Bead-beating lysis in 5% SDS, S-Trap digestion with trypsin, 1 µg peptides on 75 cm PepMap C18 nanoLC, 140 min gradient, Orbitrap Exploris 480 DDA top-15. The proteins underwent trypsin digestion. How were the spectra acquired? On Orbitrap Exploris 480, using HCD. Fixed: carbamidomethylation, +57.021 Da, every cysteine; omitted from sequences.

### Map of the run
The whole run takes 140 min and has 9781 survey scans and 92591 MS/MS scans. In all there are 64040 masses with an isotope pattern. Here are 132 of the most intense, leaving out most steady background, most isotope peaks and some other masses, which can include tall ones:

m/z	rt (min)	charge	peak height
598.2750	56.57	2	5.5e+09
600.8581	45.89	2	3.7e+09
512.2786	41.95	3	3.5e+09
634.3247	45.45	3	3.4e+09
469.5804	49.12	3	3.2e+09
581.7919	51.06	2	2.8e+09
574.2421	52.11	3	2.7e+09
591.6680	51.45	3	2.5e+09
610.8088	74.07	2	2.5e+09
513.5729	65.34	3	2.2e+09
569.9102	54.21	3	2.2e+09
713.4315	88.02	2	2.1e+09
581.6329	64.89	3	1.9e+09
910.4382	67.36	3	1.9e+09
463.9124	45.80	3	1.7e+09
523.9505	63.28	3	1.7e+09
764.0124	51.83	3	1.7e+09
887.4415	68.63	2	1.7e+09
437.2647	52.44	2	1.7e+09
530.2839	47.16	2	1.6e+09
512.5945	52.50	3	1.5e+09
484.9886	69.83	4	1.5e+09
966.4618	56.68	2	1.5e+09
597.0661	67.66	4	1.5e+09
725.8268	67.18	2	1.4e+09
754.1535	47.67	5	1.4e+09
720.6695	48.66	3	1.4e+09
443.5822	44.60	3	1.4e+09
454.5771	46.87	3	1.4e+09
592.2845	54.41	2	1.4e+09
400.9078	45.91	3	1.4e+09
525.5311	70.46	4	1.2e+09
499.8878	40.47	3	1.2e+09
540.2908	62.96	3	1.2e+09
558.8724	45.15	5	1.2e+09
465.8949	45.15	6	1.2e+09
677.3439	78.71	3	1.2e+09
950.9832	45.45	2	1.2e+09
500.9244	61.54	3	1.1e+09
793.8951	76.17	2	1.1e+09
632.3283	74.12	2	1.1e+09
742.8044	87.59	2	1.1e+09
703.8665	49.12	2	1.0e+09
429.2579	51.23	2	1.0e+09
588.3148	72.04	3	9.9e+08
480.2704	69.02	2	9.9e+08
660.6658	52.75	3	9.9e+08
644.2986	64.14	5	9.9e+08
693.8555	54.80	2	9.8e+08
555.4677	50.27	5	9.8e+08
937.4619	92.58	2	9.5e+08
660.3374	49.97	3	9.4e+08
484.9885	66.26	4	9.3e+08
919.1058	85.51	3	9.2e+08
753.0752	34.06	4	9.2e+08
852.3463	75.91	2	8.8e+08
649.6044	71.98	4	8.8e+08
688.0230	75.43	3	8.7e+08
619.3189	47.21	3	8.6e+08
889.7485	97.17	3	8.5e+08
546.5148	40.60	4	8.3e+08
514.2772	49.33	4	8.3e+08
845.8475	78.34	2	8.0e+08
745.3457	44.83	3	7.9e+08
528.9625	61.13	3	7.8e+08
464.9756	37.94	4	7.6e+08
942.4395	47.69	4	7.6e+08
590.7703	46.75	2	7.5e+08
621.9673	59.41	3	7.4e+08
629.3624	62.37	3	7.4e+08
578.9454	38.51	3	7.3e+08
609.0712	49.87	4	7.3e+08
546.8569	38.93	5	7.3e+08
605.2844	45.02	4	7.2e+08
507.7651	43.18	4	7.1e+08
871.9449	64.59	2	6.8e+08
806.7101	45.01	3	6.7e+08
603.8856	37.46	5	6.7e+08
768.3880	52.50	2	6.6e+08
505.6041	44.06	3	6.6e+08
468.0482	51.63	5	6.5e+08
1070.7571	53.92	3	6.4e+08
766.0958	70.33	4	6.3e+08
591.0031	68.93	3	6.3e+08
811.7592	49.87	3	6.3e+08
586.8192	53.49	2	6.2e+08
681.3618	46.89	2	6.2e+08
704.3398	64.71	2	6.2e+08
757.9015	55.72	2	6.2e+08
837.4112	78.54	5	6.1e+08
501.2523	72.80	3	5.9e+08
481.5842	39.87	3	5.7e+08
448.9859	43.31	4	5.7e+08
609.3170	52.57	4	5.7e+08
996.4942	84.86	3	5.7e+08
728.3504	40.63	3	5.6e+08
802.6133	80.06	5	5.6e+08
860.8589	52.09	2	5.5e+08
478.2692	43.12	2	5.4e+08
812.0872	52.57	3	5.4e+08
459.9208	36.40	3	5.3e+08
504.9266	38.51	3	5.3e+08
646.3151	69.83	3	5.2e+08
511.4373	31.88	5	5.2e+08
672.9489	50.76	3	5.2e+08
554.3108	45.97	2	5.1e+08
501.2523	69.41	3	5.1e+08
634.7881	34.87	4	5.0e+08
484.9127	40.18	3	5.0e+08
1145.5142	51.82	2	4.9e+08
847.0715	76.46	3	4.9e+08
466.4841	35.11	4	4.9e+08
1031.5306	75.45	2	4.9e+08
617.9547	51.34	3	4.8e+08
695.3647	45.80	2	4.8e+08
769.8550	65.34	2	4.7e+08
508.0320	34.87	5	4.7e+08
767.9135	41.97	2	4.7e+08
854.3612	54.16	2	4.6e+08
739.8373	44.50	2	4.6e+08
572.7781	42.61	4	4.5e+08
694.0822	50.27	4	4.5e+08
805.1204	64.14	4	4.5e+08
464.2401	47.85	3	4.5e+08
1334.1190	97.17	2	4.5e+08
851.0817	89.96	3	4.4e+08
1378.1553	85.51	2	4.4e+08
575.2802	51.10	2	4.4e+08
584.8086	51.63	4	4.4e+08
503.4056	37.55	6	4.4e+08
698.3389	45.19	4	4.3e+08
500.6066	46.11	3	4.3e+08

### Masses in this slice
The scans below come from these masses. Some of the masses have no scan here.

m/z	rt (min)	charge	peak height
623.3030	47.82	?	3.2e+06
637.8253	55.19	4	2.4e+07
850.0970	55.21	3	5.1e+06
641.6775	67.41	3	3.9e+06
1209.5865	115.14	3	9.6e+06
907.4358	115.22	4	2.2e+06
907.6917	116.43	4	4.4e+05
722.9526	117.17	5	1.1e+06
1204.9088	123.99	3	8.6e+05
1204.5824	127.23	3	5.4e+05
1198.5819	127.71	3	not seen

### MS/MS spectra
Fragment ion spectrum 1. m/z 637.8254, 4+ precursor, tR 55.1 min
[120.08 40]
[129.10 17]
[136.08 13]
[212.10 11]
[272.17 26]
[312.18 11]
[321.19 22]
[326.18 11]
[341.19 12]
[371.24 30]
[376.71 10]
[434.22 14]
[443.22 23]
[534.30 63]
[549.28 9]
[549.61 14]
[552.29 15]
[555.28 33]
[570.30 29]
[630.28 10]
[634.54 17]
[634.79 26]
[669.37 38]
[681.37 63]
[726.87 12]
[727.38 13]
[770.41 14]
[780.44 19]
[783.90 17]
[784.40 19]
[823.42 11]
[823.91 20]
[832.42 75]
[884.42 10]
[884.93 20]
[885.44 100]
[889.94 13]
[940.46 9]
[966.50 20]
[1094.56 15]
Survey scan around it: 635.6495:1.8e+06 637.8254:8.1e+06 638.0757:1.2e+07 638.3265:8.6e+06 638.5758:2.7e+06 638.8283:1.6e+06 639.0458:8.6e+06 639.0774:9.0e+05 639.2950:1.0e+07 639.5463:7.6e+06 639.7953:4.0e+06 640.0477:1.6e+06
Best candidate: TGRGPTVTDPNTEKQGEVFYVPR
Est. probability: 99%
Annotation:
| m/z | ion |
|---|---|
| 272.17 | y2 |
| 371.24 | y3 |
| 534.30 | y4 |
| 681.37 | y5 |
| 341.19 | y5++ |
| 780.44 | y6 |
| 966.50 | y8 |
| 1094.56 | y9 |
| 726.87 | y12++ |
| 783.90 | y13++ |
| 832.42 | y14++ |
| 555.28 | y14+++ |
| 889.94 | y15++ |
| 940.46 | y16++ |
| 570.30 | b6 |
| 669.37 | b7 |
| 770.41 | b8 |
| 885.44 | b9 |
| 443.22 | b9++ |
| 823.42 | y14-H2O++ |
| 823.91 | y14-NH3++ |
| 552.29 | b6-H2O |
| 326.18 | b7-H2O++ |
| 376.71 | b8-H2O++ |
| 434.22 | b9-H2O++ |
| 212.10 | internal-PN |
| 120.08 | imm F |
| 136.08 | imm Y |
| 727.38 | y12++ isotope |
| 784.40 | y13++ isotope |

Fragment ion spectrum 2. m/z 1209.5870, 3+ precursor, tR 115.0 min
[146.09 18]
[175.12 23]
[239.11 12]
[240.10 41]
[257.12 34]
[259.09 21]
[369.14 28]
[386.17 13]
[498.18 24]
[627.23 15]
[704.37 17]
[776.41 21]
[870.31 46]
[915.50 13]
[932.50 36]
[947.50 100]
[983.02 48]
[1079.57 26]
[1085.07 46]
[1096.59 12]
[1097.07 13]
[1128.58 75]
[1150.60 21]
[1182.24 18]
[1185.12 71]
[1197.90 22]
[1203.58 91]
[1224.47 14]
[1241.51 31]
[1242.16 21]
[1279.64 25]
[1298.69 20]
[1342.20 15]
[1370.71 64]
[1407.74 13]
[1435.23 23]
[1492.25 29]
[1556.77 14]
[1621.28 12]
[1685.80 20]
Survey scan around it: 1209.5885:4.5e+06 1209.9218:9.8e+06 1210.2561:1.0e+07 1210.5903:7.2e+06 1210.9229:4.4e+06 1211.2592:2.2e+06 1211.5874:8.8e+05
Best candidate: QQEEENEGSNILSGFAPEFLKEAFGVNM[Oxidation]QIVR
Est. probability: 99%
Annotation:
| m/z | ion |
|---|---|
| 175.12 | y1 |
| 776.41 | y6 |
| 932.50 | y8 |
| 1079.57 | y9 |
| 1150.60 | y10 |
| 1279.64 | y11 |
| 1407.74 | y12 |
| 704.37 | y12++ |
| 947.50 | y16++ |
| 983.02 | y17++ |
| 1085.07 | y19++ |
| 1128.58 | y20++ |
| 1185.12 | y21++ |
| 1298.69 | y23++ |
| 1342.20 | y24++ |
| 1370.71 | y25++ |
| 1435.23 | y26++ |
| 1492.25 | y27++ |
| 1556.77 | y28++ |
| 1621.28 | y29++ |
| 1685.80 | y30++ |
| 257.12 | b2 |
| 386.17 | b3 |
| 915.50 | y16-CH4SO++ |
| 239.11 | b2-H2O |
| 240.10 | b2-NH3 |
| 369.14 | b3-NH3 |
| 498.18 | b4-NH3 |
| 627.23 | b5-NH3 |
| 870.31 | b7-NH3 |
| 1203.58 | precursor-H2O+++ |
| 259.09 | internal-EE |

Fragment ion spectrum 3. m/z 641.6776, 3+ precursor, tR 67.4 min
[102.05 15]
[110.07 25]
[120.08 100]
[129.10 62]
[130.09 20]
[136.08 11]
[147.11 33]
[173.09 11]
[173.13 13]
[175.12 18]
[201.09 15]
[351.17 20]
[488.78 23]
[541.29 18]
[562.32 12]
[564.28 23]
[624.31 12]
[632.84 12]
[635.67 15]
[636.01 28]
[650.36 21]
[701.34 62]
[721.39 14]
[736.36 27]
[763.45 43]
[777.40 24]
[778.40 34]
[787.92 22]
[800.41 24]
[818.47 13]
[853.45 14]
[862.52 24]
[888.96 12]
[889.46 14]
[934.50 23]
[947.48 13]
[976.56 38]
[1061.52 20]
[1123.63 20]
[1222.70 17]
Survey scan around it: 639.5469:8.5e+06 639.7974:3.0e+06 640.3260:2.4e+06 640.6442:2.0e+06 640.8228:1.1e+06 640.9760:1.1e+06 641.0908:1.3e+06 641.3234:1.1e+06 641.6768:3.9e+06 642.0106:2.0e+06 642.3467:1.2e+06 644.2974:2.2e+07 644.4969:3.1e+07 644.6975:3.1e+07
Best candidate: no confident match

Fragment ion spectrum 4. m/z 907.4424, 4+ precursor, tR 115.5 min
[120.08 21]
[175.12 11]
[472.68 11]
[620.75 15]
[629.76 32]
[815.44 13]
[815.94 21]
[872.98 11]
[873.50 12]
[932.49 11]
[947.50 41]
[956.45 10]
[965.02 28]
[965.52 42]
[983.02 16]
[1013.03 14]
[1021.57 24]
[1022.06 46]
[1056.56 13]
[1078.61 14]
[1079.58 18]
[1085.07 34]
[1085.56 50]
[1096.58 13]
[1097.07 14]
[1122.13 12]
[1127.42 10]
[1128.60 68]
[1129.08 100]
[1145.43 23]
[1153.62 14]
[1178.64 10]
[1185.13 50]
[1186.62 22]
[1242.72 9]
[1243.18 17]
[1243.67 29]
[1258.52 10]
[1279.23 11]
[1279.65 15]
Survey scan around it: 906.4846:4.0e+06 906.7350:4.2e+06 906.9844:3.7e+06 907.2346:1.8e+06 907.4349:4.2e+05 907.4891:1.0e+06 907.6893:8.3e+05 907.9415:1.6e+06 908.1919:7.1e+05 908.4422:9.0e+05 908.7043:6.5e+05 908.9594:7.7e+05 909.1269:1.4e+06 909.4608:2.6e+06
The same neutral mass as scan 2, at another charge and at about the same time. Recurring here: that scan's y8, y9, y11, y16++, y17++, y19++, y20++ and y21++.
Best candidate: QQEEENEGSNILSGFAPEFLKEAFGVNM[Oxidation]QIVR
Est. probability: 90%
Annotation:
| m/z | ion |
|---|---|
| 175.12 | y1 |
| 932.49 | y8 |
| 1079.58 | y9 |
| 1279.65 | y11 |
| 947.50 | y16++ |
| 983.02 | y17++ |
| 1056.56 | y18++ |
| 1085.07 | y19++ |
| 1128.60 | y20++ |
| 1185.13 | y21++ |
| 1145.43 | b10 |
| 1258.52 | b11 |
| 1096.58 | y20-CH4SO++ |
| 1127.42 | b10-H2O |
| 120.08 | imm F |
| 1085.56 | y19++ isotope |

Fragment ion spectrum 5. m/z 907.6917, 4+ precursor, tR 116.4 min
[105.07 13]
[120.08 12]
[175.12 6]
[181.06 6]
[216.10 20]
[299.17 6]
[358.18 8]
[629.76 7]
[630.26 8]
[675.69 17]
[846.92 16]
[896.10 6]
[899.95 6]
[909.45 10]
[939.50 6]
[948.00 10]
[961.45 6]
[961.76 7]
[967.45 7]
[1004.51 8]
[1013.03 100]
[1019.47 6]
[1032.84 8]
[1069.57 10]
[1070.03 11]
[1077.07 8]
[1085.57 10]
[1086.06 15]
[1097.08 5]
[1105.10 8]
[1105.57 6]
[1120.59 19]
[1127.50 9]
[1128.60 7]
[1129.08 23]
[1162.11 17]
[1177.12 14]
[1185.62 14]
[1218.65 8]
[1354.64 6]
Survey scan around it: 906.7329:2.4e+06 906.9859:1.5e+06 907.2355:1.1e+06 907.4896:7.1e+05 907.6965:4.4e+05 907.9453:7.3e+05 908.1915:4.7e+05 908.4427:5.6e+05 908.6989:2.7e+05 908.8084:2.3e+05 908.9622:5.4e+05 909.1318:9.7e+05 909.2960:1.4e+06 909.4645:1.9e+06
Best candidate: QQEEENEGSNILSGFAPEFLKEAFGVN[Deamidated]M[Oxidation]QIVR
Est. probability: 35%
Alternatives: QQEEENEGSNILSGFAPEFLKEAFGVNM[Oxidation]Q[Deamidated]IVR (15%); another sequence or form (50%)
The doubt is over which residue is modified.
Annotation, taking the likeliest candidate:
| m/z | ion |
|---|---|
| 175.12 | y1 |
| 948.00 | y16++ |
| 1085.57 | y19++ |
| 1129.08 | y20++ |
| 1185.62 | y21++ |
| 939.50 | y16-NH3++ |
| 1077.07 | y19-NH3++ |
| 1097.08 | y20-CH4SO++ |
| 1177.12 | y21-NH3++ |
| 358.18 | a3 |
| 120.08 | imm F |

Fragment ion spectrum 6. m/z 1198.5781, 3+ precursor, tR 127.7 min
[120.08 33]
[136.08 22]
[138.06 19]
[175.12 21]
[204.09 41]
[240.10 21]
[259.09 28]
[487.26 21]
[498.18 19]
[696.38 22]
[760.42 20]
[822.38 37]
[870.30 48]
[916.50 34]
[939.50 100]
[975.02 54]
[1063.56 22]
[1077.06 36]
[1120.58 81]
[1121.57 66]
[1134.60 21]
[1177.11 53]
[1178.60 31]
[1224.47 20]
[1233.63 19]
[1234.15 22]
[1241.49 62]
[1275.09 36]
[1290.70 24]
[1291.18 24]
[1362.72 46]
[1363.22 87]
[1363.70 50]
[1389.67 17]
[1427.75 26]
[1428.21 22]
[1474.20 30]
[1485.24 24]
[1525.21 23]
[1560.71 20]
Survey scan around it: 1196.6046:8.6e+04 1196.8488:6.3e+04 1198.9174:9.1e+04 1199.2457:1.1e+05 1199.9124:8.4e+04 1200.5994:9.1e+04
Best candidate: [Gln->pyro-Glu]-QQEEENEGSNILSGFAPEFLKEAFGVNMQIVR
Est. probability: 90%
Annotation:
| m/z | ion |
|---|---|
| 175.12 | y1 |
| 760.42 | y6 |
| 916.50 | y8 |
| 1063.56 | y9 |
| 1134.60 | y10 |
| 696.38 | y12++ |
| 939.50 | y16++ |
| 975.02 | y17++ |
| 1077.06 | y19++ |
| 1120.58 | y20++ |
| 1177.11 | y21++ |
| 1290.70 | y23++ |
| 1362.72 | y25++ |
| 240.10 | b2 |
| 498.18 | b4 |
| 870.30 | b7 |
| 1241.49 | b11 |
| 1224.47 | b11-NH3 |
| 259.09 | internal-EE |
| 120.08 | imm F |
| 1363.22 | y25++ isotope |

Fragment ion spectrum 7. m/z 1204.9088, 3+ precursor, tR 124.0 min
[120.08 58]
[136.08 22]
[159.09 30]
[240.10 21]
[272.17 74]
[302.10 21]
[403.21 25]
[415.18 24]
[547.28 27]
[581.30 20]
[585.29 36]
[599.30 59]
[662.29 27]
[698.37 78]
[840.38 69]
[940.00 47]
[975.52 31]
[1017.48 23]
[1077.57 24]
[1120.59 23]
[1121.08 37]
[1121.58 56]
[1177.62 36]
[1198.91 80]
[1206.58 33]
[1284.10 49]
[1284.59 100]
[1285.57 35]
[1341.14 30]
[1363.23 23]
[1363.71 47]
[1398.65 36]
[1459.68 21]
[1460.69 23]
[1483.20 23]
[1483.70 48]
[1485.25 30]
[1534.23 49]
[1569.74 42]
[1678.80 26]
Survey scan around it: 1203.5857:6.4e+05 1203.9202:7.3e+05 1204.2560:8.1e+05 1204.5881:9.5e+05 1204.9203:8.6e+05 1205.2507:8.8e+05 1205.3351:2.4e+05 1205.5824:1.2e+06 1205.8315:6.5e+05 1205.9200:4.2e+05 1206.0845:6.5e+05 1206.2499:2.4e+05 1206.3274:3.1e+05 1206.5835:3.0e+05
Best candidate: QQEEENEGSN[Deamidated]ILSGFAPEFLKEAFGVN[Deamidated]MQIVR
Est. probability: 40%
Alternatives: QQEEEN[Deamidated]EGSNILSGFAPEFLKEAFGVN[Deamidated]MQIVR (20%); QQEEENEGSN[Deamidated]ILSGFAPEFLKEAFGVNMQ[Deamidated]IVR (20%); QQEEEN[Deamidated]EGSNILSGFAPEFLKEAFGVNMQ[Deamidated]IVR (10%); another sequence or form (10%)
The doubt is over which residue is modified.
Annotation, taking the likeliest candidate:
| m/z | ion |
|---|---|
| 940.00 | y16++ |
| 975.52 | y17++ |
| 1077.57 | y19++ |
| 1121.08 | y20++ |
| 1177.62 | y21++ |
| 1363.71 | y25++ |
| 1485.25 | y27++ |
| 1678.80 | y30++ |
| 240.10 | b2-NH3 |
| 1198.91 | precursor-H2O+++ |
| 120.08 | imm F |
| 1121.58 | y20++ isotope |

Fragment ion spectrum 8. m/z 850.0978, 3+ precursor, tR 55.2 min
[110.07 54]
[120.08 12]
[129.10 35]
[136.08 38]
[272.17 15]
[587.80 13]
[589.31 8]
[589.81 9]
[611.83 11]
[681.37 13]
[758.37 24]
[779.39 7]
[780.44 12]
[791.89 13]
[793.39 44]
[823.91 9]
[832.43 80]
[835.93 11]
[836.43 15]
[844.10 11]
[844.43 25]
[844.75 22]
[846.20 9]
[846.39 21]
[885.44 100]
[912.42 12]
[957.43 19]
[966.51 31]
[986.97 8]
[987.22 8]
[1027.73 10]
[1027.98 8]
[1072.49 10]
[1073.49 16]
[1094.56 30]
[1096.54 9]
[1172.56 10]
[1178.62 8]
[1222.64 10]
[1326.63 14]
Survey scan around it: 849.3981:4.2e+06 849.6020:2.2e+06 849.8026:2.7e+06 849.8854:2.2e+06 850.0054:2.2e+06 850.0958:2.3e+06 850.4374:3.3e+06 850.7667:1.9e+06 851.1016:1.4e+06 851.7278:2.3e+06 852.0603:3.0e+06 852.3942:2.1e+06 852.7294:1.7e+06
Same neutral mass as scan 1, at another charge and at about the same time. The peaks in common include scan 1's b9, y2, y5, y6, y8, y9 and y14++.
Best candidate: TGRGPTVTDPNTEKQGEVFYVPR
Est. probability: 90%
Annotation:
| m/z | ion |
|---|---|
| 272.17 | y2 |
| 681.37 | y5 |
| 780.44 | y6 |
| 966.51 | y8 |
| 1094.56 | y9 |
| 611.83 | y10++ |
| 832.43 | y14++ |
| 885.44 | b9 |
| 1096.54 | b11 |
| 1326.63 | b13 |
| 791.89 | b15++ |
| 823.91 | y14-NH3++ |
| 844.43 | precursor-NH3+++ |
| 120.08 | imm F |
| 136.08 | imm Y |

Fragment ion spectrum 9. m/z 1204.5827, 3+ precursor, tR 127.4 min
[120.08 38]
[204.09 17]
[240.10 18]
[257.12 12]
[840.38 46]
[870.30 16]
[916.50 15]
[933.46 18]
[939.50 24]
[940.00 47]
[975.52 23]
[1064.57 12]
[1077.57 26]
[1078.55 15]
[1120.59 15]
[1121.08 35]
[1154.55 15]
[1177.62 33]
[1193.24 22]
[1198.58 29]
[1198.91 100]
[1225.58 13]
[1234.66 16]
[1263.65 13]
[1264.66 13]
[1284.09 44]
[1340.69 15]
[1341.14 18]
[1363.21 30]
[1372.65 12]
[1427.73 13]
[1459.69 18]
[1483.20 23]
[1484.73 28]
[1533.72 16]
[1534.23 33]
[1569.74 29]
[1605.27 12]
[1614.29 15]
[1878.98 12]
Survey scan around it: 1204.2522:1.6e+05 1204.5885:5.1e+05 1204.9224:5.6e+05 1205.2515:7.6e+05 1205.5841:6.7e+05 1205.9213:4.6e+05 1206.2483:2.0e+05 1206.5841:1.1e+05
Best candidate: QQEEENEGSNILSGFAPEFLKEAFGVN[Deamidated]MQIVR
Est. probability: 45%
Alternatives: QQEEENEGSNILSGFAPEFLKEAFGVNMQ[Deamidated]IVR (25%); another sequence or form (30%)
The doubt is over which residue is modified.
Annotation, taking the likeliest candidate:
| m/z | ion |
|---|---|
| 1064.57 | y9 |
| 1264.66 | y11 |
| 1878.98 | y16 |
| 940.00 | y16++ |
| 975.52 | y17++ |
| 1077.57 | y19++ |
| 1121.08 | y20++ |
| 1177.62 | y21++ |
| 1363.21 | y25++ |
| 1427.73 | y26++ |
| 1484.73 | y27++ |
| 257.12 | b2 |
| 1605.27 | y29-NH3++ |
| 240.10 | b2-NH3 |
| 870.30 | b7-NH3 |
| 1198.58 | precursor-H2O+++ |
| 1198.91 | precursor-NH3+++ |
| 120.08 | imm F |

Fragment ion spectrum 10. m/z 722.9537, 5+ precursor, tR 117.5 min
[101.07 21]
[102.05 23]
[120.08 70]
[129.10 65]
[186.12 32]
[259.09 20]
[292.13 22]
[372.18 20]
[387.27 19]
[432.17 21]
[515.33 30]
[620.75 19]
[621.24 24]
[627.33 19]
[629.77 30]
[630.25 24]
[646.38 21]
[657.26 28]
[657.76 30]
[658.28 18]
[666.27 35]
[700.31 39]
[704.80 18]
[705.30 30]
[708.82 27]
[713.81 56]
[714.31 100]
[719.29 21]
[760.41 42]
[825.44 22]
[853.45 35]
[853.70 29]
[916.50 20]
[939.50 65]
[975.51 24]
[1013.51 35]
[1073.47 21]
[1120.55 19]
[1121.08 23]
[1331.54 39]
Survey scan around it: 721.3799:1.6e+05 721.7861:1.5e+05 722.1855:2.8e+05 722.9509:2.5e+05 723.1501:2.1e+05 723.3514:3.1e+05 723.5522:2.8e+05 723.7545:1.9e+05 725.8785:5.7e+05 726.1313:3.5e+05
Against scan 2, the neutral mass is about 16.01 Da lighter. Moved by the same mass, divided by the ion's charge: scan 2's y6 to 760.41, y8 to 916.50, y16++ to 939.50.
Best candidate: QQEEENEGSNILSGFAPEFLKEAFGVNMQIVR
Est. probability: 60%
Alternatives: another sequence or form (40%)
Annotation:
| m/z | ion |
|---|---|
| 387.27 | y3 |
| 515.33 | y4 |
| 646.38 | y5 |
| 760.41 | y6 |
| 916.50 | y8 |
| 939.50 | y16++ |
| 101.07 | a1 |
| 292.13 | internal-SGF |
| 102.05 | imm E |
| 120.08 | imm F |

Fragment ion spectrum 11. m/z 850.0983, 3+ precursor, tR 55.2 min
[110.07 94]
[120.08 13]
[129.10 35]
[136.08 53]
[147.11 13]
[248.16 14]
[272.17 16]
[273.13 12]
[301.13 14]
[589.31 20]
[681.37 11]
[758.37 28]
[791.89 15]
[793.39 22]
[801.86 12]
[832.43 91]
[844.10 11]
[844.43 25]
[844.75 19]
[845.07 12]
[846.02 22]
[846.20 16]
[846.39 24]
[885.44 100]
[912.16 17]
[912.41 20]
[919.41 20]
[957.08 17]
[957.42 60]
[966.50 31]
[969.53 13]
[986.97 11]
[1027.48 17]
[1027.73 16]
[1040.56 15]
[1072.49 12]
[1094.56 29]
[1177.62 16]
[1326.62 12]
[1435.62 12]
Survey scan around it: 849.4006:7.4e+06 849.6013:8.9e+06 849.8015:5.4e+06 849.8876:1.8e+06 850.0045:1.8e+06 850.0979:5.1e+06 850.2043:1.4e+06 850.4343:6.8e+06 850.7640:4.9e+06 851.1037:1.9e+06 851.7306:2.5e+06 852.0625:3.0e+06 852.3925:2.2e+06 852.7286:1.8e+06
Same neutral mass as scan 1, at another charge and at about the same time. Recurring here: that scan's b9, y2, y5, y8, y9 and y14++.
Best candidate: TGRGPTVTDPNTEKQGEVFYVPR
Est. probability: 90%
Annotation:
| m/z | ion |
|---|---|
| 272.17 | y2 |
| 681.37 | y5 |
| 966.50 | y8 |
| 1094.56 | y9 |
| 832.43 | y14++ |
| 885.44 | b9 |
| 1326.62 | b13 |
| 791.89 | b15++ |
| 120.08 | imm F |
| 136.08 | imm Y |

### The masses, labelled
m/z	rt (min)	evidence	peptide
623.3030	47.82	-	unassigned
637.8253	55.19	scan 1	TGRGPTVTDPNTEKQGEVFYVPR
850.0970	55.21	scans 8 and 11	TGRGPTVTDPNTEKQGEVFYVPR
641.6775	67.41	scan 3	unassigned
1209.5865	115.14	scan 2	QQEEENEGSNILSGFAPEFLKEAFGVNM[Oxidation]QIVR
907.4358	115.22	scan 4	QQEEENEGSNILSGFAPEFLKEAFGVNM[Oxidation]QIVR
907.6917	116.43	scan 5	QQEEENEGSNILSGFAPEFLKEAFGVN[Deamidated]M[Oxidation]QIVR (only a guess)
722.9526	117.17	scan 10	QQEEENEGSNILSGFAPEFLKEAFGVNMQIVR (uncertain)
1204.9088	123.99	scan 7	QQEEENEGSN[Deamidated]ILSGFAPEFLKEAFGVN[Deamidated]MQIVR (site uncertain)
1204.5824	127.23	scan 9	QQEEENEGSNILSGFAPEFLKEAFGVN[Deamidated]MQIVR (only a guess)
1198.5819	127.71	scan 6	[Gln->pyro-Glu]-QQEEENEGSNILSGFAPEFLKEAFGVNMQIVR